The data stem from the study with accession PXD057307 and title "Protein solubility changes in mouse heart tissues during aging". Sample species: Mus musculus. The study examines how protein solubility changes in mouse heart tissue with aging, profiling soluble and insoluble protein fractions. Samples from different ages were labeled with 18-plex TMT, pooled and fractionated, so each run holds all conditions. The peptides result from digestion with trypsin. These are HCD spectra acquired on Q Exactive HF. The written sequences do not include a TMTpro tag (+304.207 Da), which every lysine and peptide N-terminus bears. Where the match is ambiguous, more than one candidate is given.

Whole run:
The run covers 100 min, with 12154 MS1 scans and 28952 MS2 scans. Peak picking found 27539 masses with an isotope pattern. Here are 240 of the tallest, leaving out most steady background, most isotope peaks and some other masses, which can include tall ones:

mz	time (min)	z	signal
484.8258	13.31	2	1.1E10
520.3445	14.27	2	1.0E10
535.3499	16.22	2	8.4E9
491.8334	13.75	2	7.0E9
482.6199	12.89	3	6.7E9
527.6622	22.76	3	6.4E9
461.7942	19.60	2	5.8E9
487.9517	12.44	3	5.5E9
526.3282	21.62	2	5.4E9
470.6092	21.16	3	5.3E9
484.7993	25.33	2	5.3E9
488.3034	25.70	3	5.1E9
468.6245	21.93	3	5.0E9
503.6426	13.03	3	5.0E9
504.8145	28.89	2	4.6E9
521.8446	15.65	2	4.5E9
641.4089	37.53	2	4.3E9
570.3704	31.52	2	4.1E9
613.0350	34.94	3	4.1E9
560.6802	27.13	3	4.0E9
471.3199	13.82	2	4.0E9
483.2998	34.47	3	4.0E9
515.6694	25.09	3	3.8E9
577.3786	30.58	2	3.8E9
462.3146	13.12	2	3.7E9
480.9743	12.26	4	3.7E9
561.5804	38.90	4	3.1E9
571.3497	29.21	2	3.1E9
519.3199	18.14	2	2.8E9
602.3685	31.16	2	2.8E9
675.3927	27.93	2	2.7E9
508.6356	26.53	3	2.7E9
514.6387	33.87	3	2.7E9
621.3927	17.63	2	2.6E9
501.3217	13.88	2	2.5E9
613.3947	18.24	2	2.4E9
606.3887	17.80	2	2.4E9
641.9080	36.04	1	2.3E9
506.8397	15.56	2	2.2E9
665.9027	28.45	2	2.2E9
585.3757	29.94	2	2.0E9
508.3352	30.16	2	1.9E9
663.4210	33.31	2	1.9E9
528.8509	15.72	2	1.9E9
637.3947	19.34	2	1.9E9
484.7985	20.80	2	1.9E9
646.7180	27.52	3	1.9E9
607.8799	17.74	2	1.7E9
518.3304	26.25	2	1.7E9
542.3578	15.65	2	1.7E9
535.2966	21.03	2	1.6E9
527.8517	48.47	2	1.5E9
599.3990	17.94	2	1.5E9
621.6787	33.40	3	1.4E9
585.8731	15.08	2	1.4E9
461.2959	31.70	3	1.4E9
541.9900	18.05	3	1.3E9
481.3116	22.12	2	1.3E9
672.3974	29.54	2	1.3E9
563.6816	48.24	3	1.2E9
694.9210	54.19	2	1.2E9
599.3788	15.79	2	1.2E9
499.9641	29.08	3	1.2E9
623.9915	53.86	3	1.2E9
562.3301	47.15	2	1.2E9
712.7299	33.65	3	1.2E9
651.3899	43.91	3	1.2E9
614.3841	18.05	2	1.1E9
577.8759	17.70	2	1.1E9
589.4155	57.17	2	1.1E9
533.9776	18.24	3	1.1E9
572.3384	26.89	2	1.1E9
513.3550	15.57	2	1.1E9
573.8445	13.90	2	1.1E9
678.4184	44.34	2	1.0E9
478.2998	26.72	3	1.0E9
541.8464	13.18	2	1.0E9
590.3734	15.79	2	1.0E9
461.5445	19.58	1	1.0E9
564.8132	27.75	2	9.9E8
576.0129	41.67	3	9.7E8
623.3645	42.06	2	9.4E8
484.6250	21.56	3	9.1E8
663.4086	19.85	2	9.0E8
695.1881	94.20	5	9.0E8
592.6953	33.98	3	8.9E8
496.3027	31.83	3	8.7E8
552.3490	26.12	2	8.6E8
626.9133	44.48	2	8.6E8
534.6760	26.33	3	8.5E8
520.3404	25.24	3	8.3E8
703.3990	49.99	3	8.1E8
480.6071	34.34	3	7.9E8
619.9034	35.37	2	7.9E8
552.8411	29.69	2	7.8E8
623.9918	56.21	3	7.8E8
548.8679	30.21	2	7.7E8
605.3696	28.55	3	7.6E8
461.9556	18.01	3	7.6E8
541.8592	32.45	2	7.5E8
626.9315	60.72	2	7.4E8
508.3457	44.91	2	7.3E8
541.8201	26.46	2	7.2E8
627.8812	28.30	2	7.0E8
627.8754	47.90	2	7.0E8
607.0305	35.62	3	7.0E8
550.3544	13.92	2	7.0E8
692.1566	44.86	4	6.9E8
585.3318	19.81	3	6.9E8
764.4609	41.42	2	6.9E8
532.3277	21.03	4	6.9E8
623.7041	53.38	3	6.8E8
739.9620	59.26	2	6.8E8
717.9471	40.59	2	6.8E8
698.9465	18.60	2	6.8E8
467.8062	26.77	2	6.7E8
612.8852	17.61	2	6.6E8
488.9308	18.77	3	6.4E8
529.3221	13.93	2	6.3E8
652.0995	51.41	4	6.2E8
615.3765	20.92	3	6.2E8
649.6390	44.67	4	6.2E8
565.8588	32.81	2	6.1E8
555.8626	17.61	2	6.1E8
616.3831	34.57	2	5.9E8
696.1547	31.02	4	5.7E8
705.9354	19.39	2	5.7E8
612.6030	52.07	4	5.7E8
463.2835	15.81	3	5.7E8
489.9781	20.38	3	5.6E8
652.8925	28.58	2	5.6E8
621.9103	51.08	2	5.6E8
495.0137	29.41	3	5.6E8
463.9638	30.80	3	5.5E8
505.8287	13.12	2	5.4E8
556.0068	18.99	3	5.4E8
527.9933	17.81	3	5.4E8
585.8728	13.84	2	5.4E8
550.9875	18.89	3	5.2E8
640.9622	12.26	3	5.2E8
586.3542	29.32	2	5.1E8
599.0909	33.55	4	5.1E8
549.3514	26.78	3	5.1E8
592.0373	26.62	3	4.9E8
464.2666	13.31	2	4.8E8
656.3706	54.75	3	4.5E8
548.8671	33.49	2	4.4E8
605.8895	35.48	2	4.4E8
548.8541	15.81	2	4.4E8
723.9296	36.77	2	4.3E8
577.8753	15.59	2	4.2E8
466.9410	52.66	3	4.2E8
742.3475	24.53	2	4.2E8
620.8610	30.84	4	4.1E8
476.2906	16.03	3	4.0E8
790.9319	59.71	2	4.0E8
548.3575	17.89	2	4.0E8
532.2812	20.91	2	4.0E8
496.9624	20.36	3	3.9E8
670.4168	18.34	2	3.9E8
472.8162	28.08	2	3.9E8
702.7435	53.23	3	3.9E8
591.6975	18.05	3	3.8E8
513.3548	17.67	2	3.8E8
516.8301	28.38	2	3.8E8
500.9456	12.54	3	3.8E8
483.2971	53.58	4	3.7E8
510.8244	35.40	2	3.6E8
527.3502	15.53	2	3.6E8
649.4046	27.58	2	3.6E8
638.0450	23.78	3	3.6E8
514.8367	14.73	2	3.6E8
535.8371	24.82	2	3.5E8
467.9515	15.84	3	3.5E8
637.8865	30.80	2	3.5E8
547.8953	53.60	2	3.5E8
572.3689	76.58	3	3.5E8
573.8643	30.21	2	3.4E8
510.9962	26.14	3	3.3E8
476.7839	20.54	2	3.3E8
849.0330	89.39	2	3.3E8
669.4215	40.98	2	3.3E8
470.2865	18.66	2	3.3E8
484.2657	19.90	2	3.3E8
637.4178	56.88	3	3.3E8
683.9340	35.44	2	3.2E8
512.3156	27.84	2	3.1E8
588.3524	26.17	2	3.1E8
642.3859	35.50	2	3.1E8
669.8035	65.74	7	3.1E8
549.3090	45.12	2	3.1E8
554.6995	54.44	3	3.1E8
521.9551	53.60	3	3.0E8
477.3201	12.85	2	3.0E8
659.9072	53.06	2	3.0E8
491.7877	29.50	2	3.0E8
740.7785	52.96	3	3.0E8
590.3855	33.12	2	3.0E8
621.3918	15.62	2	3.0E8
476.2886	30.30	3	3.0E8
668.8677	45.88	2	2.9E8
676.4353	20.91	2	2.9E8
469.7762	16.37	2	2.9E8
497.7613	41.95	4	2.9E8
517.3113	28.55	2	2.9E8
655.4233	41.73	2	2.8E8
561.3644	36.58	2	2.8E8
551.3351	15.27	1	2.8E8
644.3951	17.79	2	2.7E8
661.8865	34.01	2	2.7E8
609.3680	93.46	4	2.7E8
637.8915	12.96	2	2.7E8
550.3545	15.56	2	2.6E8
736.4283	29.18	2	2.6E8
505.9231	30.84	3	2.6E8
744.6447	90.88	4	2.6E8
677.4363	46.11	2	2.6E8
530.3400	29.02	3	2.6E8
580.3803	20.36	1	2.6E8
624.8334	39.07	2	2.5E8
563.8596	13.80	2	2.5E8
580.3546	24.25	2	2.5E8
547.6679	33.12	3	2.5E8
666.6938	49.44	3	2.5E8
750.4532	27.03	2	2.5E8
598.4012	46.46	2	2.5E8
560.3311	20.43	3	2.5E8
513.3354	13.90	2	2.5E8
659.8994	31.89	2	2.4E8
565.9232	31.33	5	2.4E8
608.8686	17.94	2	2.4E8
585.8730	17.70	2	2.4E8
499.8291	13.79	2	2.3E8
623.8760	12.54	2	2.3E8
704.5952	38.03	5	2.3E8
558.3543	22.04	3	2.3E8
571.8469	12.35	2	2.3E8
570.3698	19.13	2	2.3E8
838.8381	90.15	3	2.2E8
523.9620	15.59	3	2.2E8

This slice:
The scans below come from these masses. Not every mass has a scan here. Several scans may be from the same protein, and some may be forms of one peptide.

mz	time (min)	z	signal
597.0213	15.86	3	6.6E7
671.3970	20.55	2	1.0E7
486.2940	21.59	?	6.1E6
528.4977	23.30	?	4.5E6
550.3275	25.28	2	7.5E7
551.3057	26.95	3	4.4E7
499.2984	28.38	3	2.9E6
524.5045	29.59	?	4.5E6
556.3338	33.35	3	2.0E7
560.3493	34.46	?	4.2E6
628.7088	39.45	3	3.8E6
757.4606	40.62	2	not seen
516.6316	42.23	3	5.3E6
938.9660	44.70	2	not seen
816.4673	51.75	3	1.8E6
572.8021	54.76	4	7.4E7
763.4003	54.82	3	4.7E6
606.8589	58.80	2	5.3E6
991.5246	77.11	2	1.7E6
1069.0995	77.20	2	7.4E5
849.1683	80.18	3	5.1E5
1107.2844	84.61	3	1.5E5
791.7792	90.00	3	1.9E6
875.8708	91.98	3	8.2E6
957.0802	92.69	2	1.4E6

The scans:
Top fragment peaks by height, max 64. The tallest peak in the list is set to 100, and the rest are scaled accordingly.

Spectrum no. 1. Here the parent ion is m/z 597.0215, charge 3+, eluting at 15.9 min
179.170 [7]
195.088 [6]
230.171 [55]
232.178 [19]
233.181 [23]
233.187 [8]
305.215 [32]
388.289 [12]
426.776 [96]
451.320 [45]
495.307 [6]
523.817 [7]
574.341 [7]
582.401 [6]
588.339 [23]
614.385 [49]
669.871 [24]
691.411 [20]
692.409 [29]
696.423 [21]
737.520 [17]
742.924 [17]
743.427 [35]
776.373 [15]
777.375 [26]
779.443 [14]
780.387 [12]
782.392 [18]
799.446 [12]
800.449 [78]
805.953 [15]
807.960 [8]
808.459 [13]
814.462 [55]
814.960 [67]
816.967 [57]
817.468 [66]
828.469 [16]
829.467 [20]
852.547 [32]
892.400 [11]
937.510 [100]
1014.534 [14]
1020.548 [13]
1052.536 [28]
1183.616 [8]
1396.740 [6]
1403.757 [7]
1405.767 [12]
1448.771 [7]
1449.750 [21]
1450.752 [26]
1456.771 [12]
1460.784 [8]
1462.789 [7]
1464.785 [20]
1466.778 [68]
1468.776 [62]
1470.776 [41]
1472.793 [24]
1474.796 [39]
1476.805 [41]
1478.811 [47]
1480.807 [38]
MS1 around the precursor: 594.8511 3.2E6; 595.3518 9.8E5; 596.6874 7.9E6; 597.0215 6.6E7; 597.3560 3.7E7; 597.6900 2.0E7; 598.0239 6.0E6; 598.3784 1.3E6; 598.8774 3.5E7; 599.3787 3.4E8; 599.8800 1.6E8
Top candidate: KDHGEYK
Probability: 99%
Peak assignments:
- 451.320: y1+
- 614.385: y2+
- 743.427: y3+
- 800.449: y4+
- 937.510: y5+
- 1052.536: y6+
- 737.520: b1+
- 852.547: b2+
- 426.776: b2++
- 495.307: b3++
- 523.817: b4++
- 588.339: b5++
- 669.871: b6++
- 305.215: tag ion

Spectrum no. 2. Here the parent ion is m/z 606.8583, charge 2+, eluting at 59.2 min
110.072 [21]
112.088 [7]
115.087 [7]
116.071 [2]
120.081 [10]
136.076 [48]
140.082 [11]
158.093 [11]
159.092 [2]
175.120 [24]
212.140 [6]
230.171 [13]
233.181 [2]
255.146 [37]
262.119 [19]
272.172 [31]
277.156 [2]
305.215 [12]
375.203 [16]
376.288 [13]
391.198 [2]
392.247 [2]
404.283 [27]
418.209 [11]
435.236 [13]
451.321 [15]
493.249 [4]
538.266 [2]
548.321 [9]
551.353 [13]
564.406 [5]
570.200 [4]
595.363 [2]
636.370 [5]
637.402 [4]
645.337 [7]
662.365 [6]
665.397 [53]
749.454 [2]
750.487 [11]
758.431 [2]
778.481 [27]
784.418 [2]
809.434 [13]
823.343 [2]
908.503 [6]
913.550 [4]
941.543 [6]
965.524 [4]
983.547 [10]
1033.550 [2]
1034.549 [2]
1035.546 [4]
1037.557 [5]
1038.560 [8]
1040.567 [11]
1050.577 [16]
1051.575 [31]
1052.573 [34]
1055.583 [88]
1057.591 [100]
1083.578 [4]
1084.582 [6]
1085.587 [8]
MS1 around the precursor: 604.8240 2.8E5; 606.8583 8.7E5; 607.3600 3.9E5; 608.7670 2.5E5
Top candidate: VFNLYPR
Probability: 99%
Peak assignments:
- 175.120: y1+
- 272.172: y2+
- 435.236: y3+
- 548.321: y4+
- 662.365: y5+
- 809.434: y6+
- 404.283: b1+
- 551.353: b2+
- 665.397: b3+
- 778.481: b4+
- 941.543: b5+
- 158.093: y1-NH3+
- 255.146: y2-NH3+
- 418.209: y3-NH3+
- 645.337: y5-NH3+
- 376.288: a1+
- 637.402: a3+
- 750.487: a4+
- 913.550: a5+
- 262.119: internal FN
- 277.156: internal LY
- 375.203: internal FNL
- 391.198: internal NLY
- 538.266: internal FNLY
- 112.088: imm(R-NH3)
- 120.081: imm(F)
- 136.076: imm(Y)
- 305.215: tag ion

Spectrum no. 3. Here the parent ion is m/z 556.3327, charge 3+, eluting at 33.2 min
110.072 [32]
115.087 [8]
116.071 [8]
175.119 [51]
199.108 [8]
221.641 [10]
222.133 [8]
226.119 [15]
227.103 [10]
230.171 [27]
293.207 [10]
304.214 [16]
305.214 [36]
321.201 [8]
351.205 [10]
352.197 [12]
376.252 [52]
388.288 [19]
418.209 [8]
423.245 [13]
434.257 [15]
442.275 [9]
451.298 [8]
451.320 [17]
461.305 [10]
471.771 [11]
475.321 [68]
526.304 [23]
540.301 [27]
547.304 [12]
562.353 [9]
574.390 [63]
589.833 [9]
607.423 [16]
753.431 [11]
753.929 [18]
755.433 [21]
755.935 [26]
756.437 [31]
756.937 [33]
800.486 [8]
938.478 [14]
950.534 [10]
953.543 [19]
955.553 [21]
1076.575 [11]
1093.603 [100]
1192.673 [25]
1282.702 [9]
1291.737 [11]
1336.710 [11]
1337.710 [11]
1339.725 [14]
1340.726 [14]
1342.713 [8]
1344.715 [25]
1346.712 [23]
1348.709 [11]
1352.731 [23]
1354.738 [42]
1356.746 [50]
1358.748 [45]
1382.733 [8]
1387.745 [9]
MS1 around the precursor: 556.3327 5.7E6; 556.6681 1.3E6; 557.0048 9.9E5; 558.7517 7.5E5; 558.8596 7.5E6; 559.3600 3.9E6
Top candidate: AVVPEMEKR
Probability: 99%
Peak assignments:
- 175.119: y1+
- 607.423: y2+
- 304.214: y2++
- 434.257: y4++
- 1093.603: y6+
- 547.304: y6++
- 1192.673: y7+
- 1291.737: y8+
- 376.252: b1+
- 475.321: b2+
- 574.390: b3+
- 800.486: b5+
- 1076.575: y6-NH3+
- 305.214: tag ion

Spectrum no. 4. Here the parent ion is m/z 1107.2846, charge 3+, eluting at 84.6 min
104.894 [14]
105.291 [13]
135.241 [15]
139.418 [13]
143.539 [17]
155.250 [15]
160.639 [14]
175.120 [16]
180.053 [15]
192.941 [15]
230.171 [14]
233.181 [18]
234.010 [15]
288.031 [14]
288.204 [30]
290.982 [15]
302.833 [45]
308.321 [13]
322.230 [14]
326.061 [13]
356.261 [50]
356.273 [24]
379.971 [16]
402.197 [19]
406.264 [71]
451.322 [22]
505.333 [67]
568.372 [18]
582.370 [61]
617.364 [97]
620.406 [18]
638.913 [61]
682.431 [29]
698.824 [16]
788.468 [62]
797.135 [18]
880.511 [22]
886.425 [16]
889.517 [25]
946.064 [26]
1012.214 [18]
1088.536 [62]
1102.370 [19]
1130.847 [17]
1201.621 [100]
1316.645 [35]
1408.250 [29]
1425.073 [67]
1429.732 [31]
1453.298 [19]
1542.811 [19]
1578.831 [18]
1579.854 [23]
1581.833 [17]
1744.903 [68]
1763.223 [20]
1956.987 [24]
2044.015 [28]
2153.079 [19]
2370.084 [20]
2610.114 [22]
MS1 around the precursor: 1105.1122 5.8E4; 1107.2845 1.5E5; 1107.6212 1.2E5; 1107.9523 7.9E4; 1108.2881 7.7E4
Top candidate: TVPKEISPDTTLLDLQNNDISELR
Probability: 99%
Peak assignments:
- 175.120: y1+
- 288.204: y2+
- 617.364: y5+
- 1088.536: y9+
- 1201.621: y10+
- 1316.645: y11+
- 1429.732: y12+
- 1542.811: y13+
- 1744.903: y15+
- 1956.987: y17+
- 2044.015: y18+
- 1408.250: y22++
- 406.264: b1+
- 505.333: b2+
- 582.370: b5++
- 638.913: b6++
- 682.431: b7++
- 788.468: b9++
- 889.517: b11++
- 946.064: b12++
- 880.511: b11-H2O++

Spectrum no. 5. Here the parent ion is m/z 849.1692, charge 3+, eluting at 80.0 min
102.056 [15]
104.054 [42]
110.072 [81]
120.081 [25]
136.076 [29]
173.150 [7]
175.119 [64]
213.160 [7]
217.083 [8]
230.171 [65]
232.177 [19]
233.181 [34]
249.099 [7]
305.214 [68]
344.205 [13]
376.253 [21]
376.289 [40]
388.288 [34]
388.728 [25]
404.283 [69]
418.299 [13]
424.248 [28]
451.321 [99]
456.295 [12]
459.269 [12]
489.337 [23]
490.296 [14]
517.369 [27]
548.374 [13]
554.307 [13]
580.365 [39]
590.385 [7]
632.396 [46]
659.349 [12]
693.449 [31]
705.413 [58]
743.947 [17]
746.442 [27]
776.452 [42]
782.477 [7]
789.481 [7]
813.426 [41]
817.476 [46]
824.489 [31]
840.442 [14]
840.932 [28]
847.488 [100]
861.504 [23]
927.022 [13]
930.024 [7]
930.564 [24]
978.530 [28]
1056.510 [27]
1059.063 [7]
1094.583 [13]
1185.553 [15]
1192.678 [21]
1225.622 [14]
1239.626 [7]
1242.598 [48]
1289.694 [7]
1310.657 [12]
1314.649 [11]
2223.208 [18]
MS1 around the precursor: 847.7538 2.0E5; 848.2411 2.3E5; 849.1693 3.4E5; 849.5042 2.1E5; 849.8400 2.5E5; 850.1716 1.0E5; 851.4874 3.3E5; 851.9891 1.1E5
Top candidate: VLDNAIETEKMIEK
Probability: 99%
Peak assignments:
- 451.321: y1+
- 580.365: y2+
- 693.449: y3+
- 824.489: y4+
- 743.947: y7++
- 404.283: b1+
- 517.369: b2+
- 632.396: b3+
- 746.442: b4+
- 817.476: b5+
- 930.564: b6+
- 1289.694: b9+
- 861.504: b10++
- 927.022: b11++
- 376.289: a1+
- 789.481: a5+
- 102.056: imm(E)
- 104.054: imm(M)
- 305.214: tag ion

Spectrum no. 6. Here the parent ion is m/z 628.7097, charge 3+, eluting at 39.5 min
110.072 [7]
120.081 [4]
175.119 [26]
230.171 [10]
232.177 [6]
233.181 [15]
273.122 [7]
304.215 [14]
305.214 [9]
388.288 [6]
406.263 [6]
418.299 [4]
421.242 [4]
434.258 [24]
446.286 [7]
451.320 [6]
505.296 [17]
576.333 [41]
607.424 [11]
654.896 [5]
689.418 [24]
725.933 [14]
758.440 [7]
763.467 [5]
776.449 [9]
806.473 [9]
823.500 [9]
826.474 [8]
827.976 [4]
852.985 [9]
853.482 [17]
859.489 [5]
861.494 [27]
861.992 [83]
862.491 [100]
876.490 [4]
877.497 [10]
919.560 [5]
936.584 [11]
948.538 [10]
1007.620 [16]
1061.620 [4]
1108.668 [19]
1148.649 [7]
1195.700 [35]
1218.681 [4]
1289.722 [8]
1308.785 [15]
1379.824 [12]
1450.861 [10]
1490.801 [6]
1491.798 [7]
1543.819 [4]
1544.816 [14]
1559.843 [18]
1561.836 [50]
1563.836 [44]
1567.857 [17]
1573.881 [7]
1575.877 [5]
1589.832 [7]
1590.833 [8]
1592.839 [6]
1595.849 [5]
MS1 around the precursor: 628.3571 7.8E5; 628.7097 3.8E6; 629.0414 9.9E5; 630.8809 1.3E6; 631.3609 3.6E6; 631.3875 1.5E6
Top candidate: EAALSTALSEKR
Probability: 99%
Peak assignments:
- 175.119: y1+
- 607.424: y2+
- 304.215: y2++
- 823.500: y4+
- 936.584: y5+
- 1007.620: y6+
- 1108.668: y7+
- 1195.700: y8+
- 1308.785: y9+
- 654.896: y9++
- 1379.824: y10+
- 1450.861: y11+
- 725.933: y11++
- 434.258: b1+
- 505.296: b2+
- 576.333: b3+
- 689.418: b4+
- 776.449: b5+
- 877.497: b6+
- 948.538: b7+
- 1061.620: b8+
- 1148.649: b9+
- 806.473: y4-NH3+
- 919.560: y5-NH3+
- 758.440: b5-H2O+
- 859.489: b6-H2O+
- 406.263: a1+
- 305.214: tag ion

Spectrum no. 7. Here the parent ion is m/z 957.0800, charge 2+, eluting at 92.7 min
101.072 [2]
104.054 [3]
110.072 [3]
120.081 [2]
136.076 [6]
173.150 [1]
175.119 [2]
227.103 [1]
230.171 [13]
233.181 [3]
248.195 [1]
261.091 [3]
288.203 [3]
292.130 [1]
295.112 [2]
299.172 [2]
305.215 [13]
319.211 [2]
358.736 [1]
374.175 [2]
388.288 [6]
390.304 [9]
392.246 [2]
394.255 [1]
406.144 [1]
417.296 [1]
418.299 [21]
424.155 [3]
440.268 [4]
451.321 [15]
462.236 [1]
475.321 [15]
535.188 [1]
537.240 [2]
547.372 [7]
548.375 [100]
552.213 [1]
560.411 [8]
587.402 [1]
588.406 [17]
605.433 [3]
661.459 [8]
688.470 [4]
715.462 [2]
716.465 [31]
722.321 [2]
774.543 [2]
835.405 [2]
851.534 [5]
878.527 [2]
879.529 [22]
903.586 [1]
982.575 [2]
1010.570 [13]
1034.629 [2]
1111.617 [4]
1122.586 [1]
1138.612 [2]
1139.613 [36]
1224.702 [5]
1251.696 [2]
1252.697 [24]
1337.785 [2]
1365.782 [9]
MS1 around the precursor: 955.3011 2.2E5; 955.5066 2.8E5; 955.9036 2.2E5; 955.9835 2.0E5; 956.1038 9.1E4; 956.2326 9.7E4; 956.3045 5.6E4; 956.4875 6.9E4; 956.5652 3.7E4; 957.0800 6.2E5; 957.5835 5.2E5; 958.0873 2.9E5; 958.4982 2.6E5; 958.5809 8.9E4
Top candidate: LGLQYMELIPK
Probability: 99%
Peak assignments:
- 451.321: y1+
- 548.375: y2+
- 661.459: y3+
- 774.543: y4+
- 903.586: y5+
- 1034.629: y6+
- 418.299: b1+
- 475.321: b2+
- 588.406: b3+
- 716.465: b4+
- 879.529: b5+
- 1010.570: b6+
- 1139.613: b7+
- 1252.697: b8+
- 1365.782: b9+
- 1122.586: b7-NH3+
- 390.304: a1+
- 560.411: a3+
- 688.470: a4+
- 851.534: a5+
- 982.575: a6+
- 1111.617: a7+
- 1224.702: a8+
- 1337.785: a9+
- 261.091: internal ME
- 292.130: internal QY
- 295.112: internal YM
- 299.172: internal GLQ
- 374.175: internal MEL
- 406.144: internal YME-H2O
- 424.155: internal YME
- 462.236: internal GLQY
- 537.240: internal YMEL
- 552.213: internal QYME
- 101.072: imm(Q)
- 104.054: imm(M)
- 136.076: imm(Y)
- 305.215: tag ion

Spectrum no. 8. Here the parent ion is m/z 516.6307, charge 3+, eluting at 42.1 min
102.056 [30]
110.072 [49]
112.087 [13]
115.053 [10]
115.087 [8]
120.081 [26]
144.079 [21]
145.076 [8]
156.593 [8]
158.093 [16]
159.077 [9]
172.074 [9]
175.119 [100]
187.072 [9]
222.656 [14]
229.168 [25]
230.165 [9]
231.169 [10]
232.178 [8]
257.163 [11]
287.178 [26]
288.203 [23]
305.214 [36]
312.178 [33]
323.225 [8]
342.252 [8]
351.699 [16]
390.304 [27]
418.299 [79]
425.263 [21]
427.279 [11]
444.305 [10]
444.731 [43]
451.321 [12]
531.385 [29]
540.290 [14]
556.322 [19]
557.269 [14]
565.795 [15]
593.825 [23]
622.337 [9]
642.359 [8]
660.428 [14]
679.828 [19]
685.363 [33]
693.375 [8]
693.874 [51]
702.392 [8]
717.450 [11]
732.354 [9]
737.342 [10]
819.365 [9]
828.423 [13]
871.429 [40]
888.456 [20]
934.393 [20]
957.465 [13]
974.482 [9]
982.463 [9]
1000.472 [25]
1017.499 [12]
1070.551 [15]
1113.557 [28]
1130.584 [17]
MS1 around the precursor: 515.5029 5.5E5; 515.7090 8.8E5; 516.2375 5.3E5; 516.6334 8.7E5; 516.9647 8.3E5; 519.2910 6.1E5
Top candidate: LLEGEEERLR
Probability: 99%
Peak assignments:
- 175.119: y1+
- 288.203: y2+
- 444.305: y3+
- 222.656: y3++
- 287.178: y4++
- 702.392: y5+
- 351.699: y5++
- 888.456: y7+
- 444.731: y7++
- 1017.499: y8+
- 1130.584: y9+
- 565.795: y9++
- 418.299: b1+
- 531.385: b2+
- 660.428: b3+
- 717.450: b4+
- 158.093: y1-NH3+
- 427.279: y3-NH3+
- 556.322: y4-NH3+
- 685.363: y5-NH3+
- 871.429: y7-NH3+
- 1000.472: y8-NH3+
- 1113.557: y9-NH3+
- 390.304: a1+
- 159.077: internal EG-CO
- 187.072: internal EG
- 102.056: imm(E)
- 112.087: imm(R-NH3)
- 305.214: tag ion

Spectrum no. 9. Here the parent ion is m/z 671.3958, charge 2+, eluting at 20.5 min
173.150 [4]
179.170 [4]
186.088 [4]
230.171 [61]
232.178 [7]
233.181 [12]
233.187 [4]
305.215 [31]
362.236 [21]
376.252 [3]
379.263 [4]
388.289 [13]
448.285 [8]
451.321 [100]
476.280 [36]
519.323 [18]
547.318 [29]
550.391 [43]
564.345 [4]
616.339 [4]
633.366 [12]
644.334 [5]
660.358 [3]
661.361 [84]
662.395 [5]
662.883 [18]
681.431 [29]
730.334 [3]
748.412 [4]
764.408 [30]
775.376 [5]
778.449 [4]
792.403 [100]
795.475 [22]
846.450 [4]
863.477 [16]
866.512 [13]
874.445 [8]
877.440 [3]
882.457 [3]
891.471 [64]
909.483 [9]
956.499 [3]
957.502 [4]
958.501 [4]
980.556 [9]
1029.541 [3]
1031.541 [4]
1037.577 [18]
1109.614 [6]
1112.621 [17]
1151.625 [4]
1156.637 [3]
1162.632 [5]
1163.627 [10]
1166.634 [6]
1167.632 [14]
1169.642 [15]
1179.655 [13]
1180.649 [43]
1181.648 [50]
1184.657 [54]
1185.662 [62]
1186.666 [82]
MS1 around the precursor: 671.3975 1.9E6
Top candidate: GNANMVK
Probability: 99%
Peak assignments:
- 451.321: y1+
- 550.391: y2+
- 681.431: y3+
- 795.475: y4+
- 866.512: y5+
- 980.556: y6+
- 362.236: b1+
- 476.280: b2+
- 547.318: b3+
- 661.361: b4+
- 792.403: b5+
- 891.471: b6+
- 778.449: y4-NH3+
- 644.334: b4-NH3+
- 775.376: b5-NH3+
- 874.445: b6-NH3+
- 448.285: a2+
- 519.323: a3+
- 633.366: a4+
- 764.408: a5+
- 863.477: a6+
- 662.395: prec-H2O++
- 662.883: prec-NH3++
- 186.088: internal NA
- 305.215: tag ion

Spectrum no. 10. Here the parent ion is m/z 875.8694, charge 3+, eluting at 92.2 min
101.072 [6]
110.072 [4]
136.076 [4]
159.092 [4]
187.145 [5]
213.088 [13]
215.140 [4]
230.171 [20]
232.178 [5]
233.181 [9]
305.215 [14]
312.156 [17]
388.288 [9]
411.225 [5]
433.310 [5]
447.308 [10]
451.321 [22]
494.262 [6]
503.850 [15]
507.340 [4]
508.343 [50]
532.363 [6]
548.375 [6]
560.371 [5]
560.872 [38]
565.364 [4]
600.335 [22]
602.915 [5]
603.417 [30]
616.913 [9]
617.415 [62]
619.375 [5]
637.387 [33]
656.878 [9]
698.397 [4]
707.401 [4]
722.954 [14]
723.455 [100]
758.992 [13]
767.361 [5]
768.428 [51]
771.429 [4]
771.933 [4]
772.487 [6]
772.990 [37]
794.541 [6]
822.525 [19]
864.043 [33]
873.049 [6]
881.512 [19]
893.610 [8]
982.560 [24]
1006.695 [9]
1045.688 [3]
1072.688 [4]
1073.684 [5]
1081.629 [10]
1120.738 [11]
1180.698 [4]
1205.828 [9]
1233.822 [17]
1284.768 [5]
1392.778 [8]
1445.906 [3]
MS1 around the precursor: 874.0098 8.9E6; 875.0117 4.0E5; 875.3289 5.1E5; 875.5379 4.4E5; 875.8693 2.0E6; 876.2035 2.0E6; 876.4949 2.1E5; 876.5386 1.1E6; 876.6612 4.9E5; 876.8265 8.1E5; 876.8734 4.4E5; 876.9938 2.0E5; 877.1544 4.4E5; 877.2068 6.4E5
Top candidate: GKVIGGLPDVVTIMEGK
Probability: 99%
Peak assignments:
- 451.321: y1+
- 508.343: y2+
- 637.387: y3+
- 768.428: y4+
- 881.512: y5+
- 982.560: y6+
- 1081.629: y7+
- 1180.698: y8+
- 1392.778: y10+
- 794.541: b2+
- 893.610: b3+
- 447.308: b3++
- 1006.695: b4+
- 503.850: b4++
- 532.363: b5++
- 1120.738: b6+
- 560.872: b6++
- 1233.822: b7+
- 617.415: b7++
- 1445.906: b9+
- 723.455: b9++
- 772.990: b10++
- 822.525: b11++
- 873.049: b12++
- 433.310: y1-H2O+
- 619.375: y3-H2O+
- 864.043: b12-H2O++
- 1205.828: a7+
- 187.145: internal TI-CO
- 213.088: internal PD
- 215.140: internal TI
- 312.156: internal PDV
- 411.225: internal PDVV
- 305.215: tag ion

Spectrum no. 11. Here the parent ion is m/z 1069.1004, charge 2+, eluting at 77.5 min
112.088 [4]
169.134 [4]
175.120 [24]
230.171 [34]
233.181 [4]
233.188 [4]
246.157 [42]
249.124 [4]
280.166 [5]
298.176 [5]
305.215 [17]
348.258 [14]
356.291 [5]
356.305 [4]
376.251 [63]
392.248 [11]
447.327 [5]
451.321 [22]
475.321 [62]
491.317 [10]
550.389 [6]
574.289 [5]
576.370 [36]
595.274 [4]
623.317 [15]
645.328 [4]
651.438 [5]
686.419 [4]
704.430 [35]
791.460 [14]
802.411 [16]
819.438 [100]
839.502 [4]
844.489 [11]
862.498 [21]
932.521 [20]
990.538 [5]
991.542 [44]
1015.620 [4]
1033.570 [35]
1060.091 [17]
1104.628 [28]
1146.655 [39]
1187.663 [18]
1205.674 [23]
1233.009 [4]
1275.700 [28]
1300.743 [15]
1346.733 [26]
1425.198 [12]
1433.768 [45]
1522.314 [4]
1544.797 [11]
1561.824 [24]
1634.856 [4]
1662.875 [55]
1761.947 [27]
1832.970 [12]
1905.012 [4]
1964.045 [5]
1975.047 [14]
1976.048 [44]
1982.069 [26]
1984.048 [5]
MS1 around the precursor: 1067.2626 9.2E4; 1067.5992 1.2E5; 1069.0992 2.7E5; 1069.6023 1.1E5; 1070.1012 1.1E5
Top candidate: AVTQSAEITIPVTFEAR
Probability: 99%
Peak assignments:
- 175.120: y1+
- 246.157: y2+
- 623.317: y5+
- 819.438: y7+
- 932.521: y8+
- 1033.570: y9+
- 1146.655: y10+
- 1275.700: y11+
- 1346.733: y12+
- 1433.768: y13+
- 1561.824: y14+
- 1662.875: y15+
- 1761.947: y16+
- 376.251: b1+
- 475.321: b2+
- 576.370: b3+
- 704.430: b4+
- 791.460: b5+
- 862.498: b6+
- 991.542: b7+
- 1104.628: b8+
- 1205.674: b9+
- 802.411: y7-NH3+
- 1544.797: y14-NH3+
- 686.419: b4-H2O+
- 844.489: b6-H2O+
- 1187.663: b9-H2O+
- 1300.743: b10-H2O+
- 348.258: a1+
- 447.327: a2+
- 1060.091: prec-H2O++
- 249.124: internal TF
- 280.166: internal PVT-H2O
- 298.176: internal PVT
- 574.289: internal PVTFE
- 645.328: internal PVTFEA
- 112.088: imm(R-NH3)
- 305.215: tag ion

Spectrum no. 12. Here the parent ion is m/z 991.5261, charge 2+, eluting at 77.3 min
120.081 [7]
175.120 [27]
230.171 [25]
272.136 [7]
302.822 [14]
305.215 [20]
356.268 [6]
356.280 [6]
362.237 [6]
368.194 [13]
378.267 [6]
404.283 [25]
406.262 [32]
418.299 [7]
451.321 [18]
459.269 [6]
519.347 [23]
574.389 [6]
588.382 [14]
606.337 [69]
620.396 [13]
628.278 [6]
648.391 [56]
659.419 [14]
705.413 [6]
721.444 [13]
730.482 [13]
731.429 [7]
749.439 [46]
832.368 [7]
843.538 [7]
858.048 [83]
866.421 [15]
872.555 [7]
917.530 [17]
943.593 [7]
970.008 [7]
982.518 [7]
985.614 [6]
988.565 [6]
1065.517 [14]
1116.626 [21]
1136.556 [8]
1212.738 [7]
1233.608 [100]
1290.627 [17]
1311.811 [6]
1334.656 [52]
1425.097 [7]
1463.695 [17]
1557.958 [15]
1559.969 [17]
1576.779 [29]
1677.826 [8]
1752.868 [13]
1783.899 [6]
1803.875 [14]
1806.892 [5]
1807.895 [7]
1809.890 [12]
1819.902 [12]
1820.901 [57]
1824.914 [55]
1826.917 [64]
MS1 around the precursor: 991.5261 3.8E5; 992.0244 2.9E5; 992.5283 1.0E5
Top candidate: TLETPAAQMEGFLNR
Probability: 99%
Peak assignments:
- 175.120: y1+
- 606.337: y5+
- 866.421: y7+
- 1065.517: y9+
- 1136.556: y10+
- 1233.608: y11+
- 1334.656: y12+
- 1463.695: y13+
- 1576.779: y14+
- 406.262: b1+
- 519.347: b2+
- 648.391: b3+
- 749.439: b4+
- 917.530: b6+
- 988.565: b7+
- 1116.626: b8+
- 272.136: y2-NH3+
- 731.429: b4-H2O+
- 378.267: a1+
- 620.396: a3+
- 721.444: a4+
- 982.518: prec-H2O++
- 368.194: internal PAAQ
- 628.278: internal PAAQME
- 120.081: imm(F)
- 305.215: tag ion

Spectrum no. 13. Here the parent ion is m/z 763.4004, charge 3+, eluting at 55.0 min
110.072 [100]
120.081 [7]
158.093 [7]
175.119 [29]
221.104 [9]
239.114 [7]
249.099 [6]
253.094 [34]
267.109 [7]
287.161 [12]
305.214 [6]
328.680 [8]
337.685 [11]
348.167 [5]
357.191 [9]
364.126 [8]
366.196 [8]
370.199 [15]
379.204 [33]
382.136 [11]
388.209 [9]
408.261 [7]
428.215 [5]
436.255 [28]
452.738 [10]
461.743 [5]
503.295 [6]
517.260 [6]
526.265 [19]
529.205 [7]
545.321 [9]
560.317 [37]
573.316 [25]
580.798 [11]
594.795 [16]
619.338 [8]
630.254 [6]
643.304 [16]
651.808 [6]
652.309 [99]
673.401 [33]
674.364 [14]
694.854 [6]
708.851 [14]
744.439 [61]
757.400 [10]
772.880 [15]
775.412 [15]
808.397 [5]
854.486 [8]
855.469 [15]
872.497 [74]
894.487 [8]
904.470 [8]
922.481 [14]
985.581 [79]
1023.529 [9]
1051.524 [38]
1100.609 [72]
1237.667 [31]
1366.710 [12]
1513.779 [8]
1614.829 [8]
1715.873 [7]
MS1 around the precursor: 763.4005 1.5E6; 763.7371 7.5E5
Top candidate: MHTTFEHDIQALGTQVR
Probability: 99%
Peak assignments:
- 175.119: y1+
- 503.295: y4+
- 560.317: y5+
- 673.401: y6+
- 744.439: y7+
- 872.497: y8+
- 985.581: y9+
- 1100.609: y10+
- 1237.667: y11+
- 619.338: y11++
- 1366.710: y12+
- 1513.779: y13+
- 757.400: y13++
- 1614.829: y14+
- 1715.873: y15+
- 436.255: b1+
- 573.316: b2+
- 287.161: b2++
- 674.364: b3+
- 337.685: b3++
- 775.412: b4+
- 388.209: b4++
- 922.481: b5+
- 461.743: b5++
- 1051.524: b6+
- 526.265: b6++
- 594.795: b7++
- 652.309: b8++
- 708.851: b9++
- 772.880: b10++
- 808.397: b11++
- 158.093: y1-NH3+
- 854.486: y8-H2O+
- 855.469: y8-NH3+
- 328.680: b3-H2O++
- 379.204: b4-H2O++
- 904.470: b5-H2O+
- 452.738: b5-H2O++
- 517.260: b6-H2O++
- 643.304: b8-H2O++
- 408.261: a1+
- 545.321: a2+
- 894.487: a5+
- 1023.529: a6+
- 221.104: internal HT-H2O
- 239.114: internal HT
- 249.099: internal EH-H2O
- 253.094: internal HD
- 267.109: internal EH
- 364.126: internal EHD-H2O
- 382.136: internal EHD
- 428.215: internal DIQA
- 529.205: internal FEHD
- 110.072: imm(H)
- 120.081: imm(F)
- 305.214: tag ion

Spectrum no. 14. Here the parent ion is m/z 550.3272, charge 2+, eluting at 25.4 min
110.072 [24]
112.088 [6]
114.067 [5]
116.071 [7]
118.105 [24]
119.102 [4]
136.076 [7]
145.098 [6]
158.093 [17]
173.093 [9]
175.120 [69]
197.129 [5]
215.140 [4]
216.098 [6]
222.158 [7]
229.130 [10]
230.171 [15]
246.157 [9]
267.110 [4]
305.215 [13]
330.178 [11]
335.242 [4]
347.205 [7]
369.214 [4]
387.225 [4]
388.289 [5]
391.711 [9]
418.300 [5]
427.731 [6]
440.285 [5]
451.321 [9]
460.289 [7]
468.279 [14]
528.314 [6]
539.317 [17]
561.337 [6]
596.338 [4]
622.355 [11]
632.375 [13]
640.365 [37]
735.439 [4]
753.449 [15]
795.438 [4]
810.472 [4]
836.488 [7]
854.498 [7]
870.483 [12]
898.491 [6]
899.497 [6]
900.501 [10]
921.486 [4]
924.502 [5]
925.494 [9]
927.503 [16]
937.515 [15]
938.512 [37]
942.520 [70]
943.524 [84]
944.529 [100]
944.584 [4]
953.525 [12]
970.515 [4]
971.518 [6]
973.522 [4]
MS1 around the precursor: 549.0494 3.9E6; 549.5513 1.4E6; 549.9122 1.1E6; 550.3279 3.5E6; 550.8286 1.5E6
Top candidate: YATLTAR
Probability: 99%
Peak assignments:
- 175.120: y1+
- 246.157: y2+
- 347.205: y3+
- 460.289: y4+
- 561.337: y5+
- 632.375: y6+
- 468.279: b1+
- 539.317: b2+
- 640.365: b3+
- 753.449: b4+
- 854.498: b5+
- 158.093: y1-NH3+
- 229.130: y2-NH3+
- 330.178: y3-NH3+
- 622.355: b3-H2O+
- 735.439: b4-H2O+
- 836.488: b5-H2O+
- 440.285: a1+
- 387.225: internal ATLT
- 112.088: imm(R-NH3)
- 136.076: imm(Y)
- 305.215: tag ion

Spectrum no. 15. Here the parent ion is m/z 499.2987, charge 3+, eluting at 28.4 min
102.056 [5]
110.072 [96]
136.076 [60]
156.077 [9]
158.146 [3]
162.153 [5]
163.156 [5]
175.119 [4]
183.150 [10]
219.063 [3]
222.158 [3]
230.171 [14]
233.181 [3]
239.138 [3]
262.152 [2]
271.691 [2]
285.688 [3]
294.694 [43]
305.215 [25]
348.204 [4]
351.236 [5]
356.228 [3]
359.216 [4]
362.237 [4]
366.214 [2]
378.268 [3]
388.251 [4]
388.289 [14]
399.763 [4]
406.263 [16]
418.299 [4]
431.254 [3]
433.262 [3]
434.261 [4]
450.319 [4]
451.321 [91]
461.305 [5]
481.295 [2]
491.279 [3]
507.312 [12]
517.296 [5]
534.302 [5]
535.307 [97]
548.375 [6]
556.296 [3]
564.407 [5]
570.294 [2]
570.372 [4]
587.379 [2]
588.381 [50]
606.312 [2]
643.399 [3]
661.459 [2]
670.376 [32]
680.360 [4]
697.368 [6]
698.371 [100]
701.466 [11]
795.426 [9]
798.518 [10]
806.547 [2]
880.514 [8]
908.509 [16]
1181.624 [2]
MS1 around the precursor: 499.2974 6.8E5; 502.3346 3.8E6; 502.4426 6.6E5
Top candidate: TEYPLHK
Probability: 99%
Peak assignments:
- 451.321: y1+
- 588.381: y2+
- 294.694: y2++
- 701.466: y3+
- 351.236: y3++
- 798.518: y4+
- 399.763: y4++
- 481.295: y5++
- 406.263: b1+
- 535.307: b2+
- 698.371: b3+
- 795.426: b4+
- 908.509: b5+
- 570.372: y2-H2O+
- 517.296: b2-H2O+
- 680.360: b3-H2O+
- 378.268: a1+
- 507.312: a2+
- 670.376: a3+
- 880.514: a5+
- 348.204: internal PLH
- 102.056: imm(E)
- 110.072: imm(H)
- 136.076: imm(Y)
- 305.215: tag ion

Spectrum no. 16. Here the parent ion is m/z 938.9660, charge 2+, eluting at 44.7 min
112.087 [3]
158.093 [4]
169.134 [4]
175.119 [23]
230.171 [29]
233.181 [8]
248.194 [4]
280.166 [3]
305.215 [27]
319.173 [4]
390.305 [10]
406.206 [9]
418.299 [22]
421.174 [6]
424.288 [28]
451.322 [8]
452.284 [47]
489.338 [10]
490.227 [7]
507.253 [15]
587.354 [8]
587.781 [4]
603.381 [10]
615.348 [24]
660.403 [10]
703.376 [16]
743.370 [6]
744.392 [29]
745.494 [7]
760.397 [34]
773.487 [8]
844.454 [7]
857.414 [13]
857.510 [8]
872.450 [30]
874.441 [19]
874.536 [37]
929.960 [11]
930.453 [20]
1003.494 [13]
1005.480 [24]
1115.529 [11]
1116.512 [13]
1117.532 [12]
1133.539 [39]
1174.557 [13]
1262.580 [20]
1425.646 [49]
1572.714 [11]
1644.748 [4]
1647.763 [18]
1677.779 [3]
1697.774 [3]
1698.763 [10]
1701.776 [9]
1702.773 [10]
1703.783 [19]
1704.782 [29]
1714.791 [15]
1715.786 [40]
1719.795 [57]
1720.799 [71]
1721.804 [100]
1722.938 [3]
Top candidate: FYEQMNGPVTSGSR
Probability: 99%
Peak assignments:
- 175.119: y1+
- 319.173: y3+
- 406.206: y4+
- 507.253: y5+
- 703.376: y7+
- 760.397: y8+
- 874.441: y9+
- 1005.480: y10+
- 1133.539: y11+
- 1262.580: y12+
- 1425.646: y13+
- 452.284: b1+
- 615.348: b2+
- 744.392: b3+
- 872.450: b4+
- 1003.494: b5+
- 1117.532: b6+
- 1174.557: b7+
- 158.093: y1-NH3+
- 490.227: y5-NH3+
- 743.370: y8-NH3+
- 857.414: y9-NH3+
- 1115.529: y11-H2O+
- 1116.512: y11-NH3+
- 424.288: a1+
- 587.354: a2+
- 844.454: a4+
- 929.960: prec-H2O++
- 930.453: prec-NH3++
- 421.174: internal YEQ
- 112.087: imm(R-NH3)
- 305.215: tag ion

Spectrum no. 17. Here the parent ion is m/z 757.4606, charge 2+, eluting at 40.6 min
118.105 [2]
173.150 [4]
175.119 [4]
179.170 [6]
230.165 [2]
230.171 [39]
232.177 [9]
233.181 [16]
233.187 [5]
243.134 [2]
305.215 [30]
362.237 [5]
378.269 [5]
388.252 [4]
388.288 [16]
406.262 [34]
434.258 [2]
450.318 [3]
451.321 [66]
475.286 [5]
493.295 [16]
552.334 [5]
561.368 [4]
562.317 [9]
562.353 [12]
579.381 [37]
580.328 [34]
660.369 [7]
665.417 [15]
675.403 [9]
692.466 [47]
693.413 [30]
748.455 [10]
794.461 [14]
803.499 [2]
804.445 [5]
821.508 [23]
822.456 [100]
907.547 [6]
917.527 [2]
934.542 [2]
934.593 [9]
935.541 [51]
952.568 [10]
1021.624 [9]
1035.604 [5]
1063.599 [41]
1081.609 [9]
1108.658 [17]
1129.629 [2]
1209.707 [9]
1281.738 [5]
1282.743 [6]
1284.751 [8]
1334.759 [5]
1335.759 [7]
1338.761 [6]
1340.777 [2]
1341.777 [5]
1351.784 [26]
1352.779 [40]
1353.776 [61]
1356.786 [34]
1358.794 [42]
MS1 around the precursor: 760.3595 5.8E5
Top candidate: TSSLELQK
Probability: 99%
Peak assignments:
- 451.321: y1+
- 579.381: y2+
- 692.466: y3+
- 821.508: y4+
- 934.593: y5+
- 1021.624: y6+
- 1108.658: y7+
- 406.262: b1+
- 493.295: b2+
- 580.328: b3+
- 693.413: b4+
- 822.456: b5+
- 935.541: b6+
- 1063.599: b7+
- 561.368: y2-H2O+
- 562.353: y2-NH3+
- 803.499: y4-H2O+
- 475.286: b2-H2O+
- 562.317: b3-H2O+
- 675.403: b4-H2O+
- 804.445: b5-H2O+
- 917.527: b6-H2O+
- 378.269: a1+
- 552.334: a3+
- 665.417: a4+
- 794.461: a5+
- 907.547: a6+
- 1035.604: a7+
- 748.455: prec-H2O++
- 243.134: internal LE
- 305.215: tag ion

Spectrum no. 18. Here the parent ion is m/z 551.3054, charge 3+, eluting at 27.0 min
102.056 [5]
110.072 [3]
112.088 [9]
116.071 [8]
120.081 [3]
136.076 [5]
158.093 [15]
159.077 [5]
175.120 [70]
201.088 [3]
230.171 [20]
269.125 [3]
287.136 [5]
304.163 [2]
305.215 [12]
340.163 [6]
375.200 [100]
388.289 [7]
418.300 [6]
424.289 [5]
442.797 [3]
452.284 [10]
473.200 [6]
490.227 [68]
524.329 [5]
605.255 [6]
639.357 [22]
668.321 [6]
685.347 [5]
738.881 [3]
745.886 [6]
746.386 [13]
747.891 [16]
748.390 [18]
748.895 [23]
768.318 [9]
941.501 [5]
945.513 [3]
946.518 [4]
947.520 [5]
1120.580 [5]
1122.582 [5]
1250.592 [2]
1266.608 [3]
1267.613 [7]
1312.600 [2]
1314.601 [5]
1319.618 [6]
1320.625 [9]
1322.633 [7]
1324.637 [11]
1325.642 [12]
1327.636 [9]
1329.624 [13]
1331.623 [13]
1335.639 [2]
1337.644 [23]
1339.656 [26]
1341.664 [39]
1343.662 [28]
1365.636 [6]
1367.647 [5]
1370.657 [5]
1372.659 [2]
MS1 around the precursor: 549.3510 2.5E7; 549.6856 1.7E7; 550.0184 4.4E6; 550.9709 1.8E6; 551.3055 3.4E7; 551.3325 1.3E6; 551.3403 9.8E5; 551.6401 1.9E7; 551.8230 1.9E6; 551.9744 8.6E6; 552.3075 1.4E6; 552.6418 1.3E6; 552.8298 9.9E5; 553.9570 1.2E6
Top candidate: FKYDDAER
Probability: 99%
Peak assignments:
- 175.120: y1+
- 304.163: y2+
- 375.200: y3+
- 490.227: y4+
- 605.255: y5+
- 768.318: y6+
- 452.284: b1+
- 442.797: b2++
- 524.329: b3++
- 639.357: b5++
- 158.093: y1-NH3+
- 287.136: y2-NH3+
- 473.200: y4-NH3+
- 424.289: a1+
- 201.088: internal AE
- 102.056: imm(E)
- 112.088: imm(R-NH3)
- 120.081: imm(F)
- 136.076: imm(Y)
- 305.215: tag ion

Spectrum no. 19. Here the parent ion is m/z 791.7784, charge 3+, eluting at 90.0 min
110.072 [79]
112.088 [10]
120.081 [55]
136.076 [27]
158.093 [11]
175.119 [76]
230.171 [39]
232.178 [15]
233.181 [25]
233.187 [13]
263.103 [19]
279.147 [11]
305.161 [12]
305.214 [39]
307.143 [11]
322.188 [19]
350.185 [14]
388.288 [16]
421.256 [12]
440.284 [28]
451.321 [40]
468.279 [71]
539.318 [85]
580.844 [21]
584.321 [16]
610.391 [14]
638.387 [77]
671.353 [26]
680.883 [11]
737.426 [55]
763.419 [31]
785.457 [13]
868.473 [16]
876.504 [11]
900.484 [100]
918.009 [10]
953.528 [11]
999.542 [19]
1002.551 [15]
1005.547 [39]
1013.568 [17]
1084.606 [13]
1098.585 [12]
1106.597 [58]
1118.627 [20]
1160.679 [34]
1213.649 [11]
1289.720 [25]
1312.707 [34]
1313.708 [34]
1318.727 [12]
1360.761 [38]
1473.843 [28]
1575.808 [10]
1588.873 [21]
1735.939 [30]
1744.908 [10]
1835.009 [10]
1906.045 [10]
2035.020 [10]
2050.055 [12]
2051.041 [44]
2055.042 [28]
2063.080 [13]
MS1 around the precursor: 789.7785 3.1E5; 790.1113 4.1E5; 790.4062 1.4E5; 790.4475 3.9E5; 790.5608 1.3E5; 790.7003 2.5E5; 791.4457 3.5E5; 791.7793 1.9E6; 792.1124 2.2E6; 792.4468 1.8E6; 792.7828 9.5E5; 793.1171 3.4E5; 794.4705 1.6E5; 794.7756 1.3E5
Top candidate: YAVFDLAEGKSYVFR
Probability: 99%
Peak assignments:
- 175.119: y1+
- 322.188: y2+
- 421.256: y3+
- 584.321: y4+
- 671.353: y5+
- 1160.679: y7+
- 580.844: y7++
- 1289.720: y8+
- 1360.761: y9+
- 680.883: y9++
- 1473.843: y10+
- 737.426: y10++
- 1588.873: y11+
- 1735.939: y12+
- 868.473: y12++
- 1835.009: y13+
- 918.009: y13++
- 1906.045: y14+
- 953.528: y14++
- 468.279: b1+
- 539.318: b2+
- 638.387: b3+
- 785.457: b4+
- 900.484: b5+
- 1013.568: b6+
- 1084.606: b7+
- 1213.649: b8+
- 158.093: y1-NH3+
- 305.161: y2-NH3+
- 440.284: a1+
- 610.391: a3+
- 263.103: internal FD
- 112.088: imm(R-NH3)
- 120.081: imm(F)
- 136.076: imm(Y)
- 305.214: tag ion

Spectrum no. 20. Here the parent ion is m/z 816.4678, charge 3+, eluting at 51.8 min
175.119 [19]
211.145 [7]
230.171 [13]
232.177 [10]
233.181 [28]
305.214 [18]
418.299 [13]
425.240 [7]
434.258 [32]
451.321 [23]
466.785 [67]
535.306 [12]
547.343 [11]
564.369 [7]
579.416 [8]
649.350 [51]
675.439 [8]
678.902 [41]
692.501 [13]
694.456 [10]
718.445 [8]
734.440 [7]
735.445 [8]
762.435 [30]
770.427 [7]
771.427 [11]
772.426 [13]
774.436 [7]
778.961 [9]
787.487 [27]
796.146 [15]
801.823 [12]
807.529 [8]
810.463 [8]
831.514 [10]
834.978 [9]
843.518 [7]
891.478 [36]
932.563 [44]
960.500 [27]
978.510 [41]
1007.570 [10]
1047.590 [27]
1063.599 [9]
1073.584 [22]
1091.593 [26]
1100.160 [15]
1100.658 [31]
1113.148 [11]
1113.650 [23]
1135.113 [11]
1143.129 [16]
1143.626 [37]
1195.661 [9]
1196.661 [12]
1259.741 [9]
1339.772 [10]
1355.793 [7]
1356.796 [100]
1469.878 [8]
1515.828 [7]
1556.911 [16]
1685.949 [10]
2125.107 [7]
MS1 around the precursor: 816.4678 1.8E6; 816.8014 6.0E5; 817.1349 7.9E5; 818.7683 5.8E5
Top candidate: ETNLESLPLVDTHSKR
Probability: 99%
Peak assignments:
- 175.119: y1+
- 694.456: y3+
- 831.514: y4+
- 932.563: y5+
- 466.785: y5++
- 1047.590: y6+
- 1259.741: y8+
- 1356.796: y9+
- 678.902: y9++
- 1469.878: y10+
- 735.445: y10++
- 1556.911: y11+
- 778.961: y11++
- 1685.949: y12+
- 1007.570: y15++
- 434.258: b1+
- 535.306: b2+
- 649.350: b3+
- 762.435: b4+
- 891.478: b5+
- 978.510: b6+
- 1091.593: b7+
- 1515.828: b11+
- 1339.772: y9-NH3+
- 960.500: b6-H2O+
- 1073.584: b7-H2O+
- 734.440: a4+
- 1063.599: a7+
- 810.463: prec-H2O+++
- 211.145: internal LP
- 425.240: internal PLVD
- 305.214: tag ion

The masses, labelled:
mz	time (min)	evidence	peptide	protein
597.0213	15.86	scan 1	KDHGEYK	Myom2
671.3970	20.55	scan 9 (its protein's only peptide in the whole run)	GNANMVK	Ank3 (rests on one peptide)
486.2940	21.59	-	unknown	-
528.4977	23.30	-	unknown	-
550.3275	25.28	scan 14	YATLTAR	Lmcd1
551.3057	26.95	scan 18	FKYDDAER	Eef1d
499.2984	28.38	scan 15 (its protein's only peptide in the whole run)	TEYPLHK	Ankfy1 (rests on one peptide)
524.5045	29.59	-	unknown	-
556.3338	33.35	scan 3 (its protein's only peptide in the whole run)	AVVPEMEKR	Dhrs4 (rests on one peptide)
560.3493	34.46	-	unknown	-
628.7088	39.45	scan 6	EAALSTALSEKR	Lmna
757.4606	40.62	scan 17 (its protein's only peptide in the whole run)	TSSLELQK	Cgnl1 (rests on one peptide)
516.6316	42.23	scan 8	LLEGEEERLR	Lmna
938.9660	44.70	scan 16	FYEQMNGPVTSGSR	Eef1d
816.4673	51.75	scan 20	ETNLESLPLVDTHSKR	Vim
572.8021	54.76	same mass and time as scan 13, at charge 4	MHTTFEHDIQALGTQVR	Sptbn1
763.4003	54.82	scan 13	MHTTFEHDIQALGTQVR	Sptbn1
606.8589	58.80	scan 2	VFNLYPR	Dpysl2
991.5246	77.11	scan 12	TLETPAAQMEGFLNR	Sptbn1
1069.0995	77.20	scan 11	AVTQSAEITIPVTFEAR	Hspb1
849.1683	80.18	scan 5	VLDNAIETEKMIEK	Sptbn1
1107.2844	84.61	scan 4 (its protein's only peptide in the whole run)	TVPKEISPDTTLLDLQNNDISELR	Bgn (rests on one peptide)
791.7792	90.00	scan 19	YAVFDLAEGKSYVFR	Myom2
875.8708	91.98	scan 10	GKVIGGLPDVVTIMEGK	Myom2
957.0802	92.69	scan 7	LGLQYMELIPK	Lmcd1

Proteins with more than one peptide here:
- Scans 1, 10 and 19: 3 peptides of Myomesin 2 (Myom2, Q14BI5). These scans cover residues 570-584, 1193-1199 and 1344-1360 of its 1463 residues.
- Scans 5, 12 and 13: 3 peptides of Spectrin beta chain, non-erythrocytic 1 (Sptbn1, Q62261). These scans cover residues 293-306, 1845-1861 and 2191-2205 of its 2363 residues.
- Scans 6 and 8: 2 peptides of Prelamin-A/C (Lmna, P48678). These scans cover residues 145-156 and 379-388 of its 665 residues.
- Scans 7 and 14: 2 peptides of LIM and cysteine-rich domains protein 1 (Lmcd1, Q8VEE1). These scans cover residues 78-84 and 129-139 of its 365 residues.
- Scans 16 and 18: 2 peptides of Elongation factor 1-delta (Eef1d, P57776). These scans cover residues 16-23 and 25-38 of its 281 residues.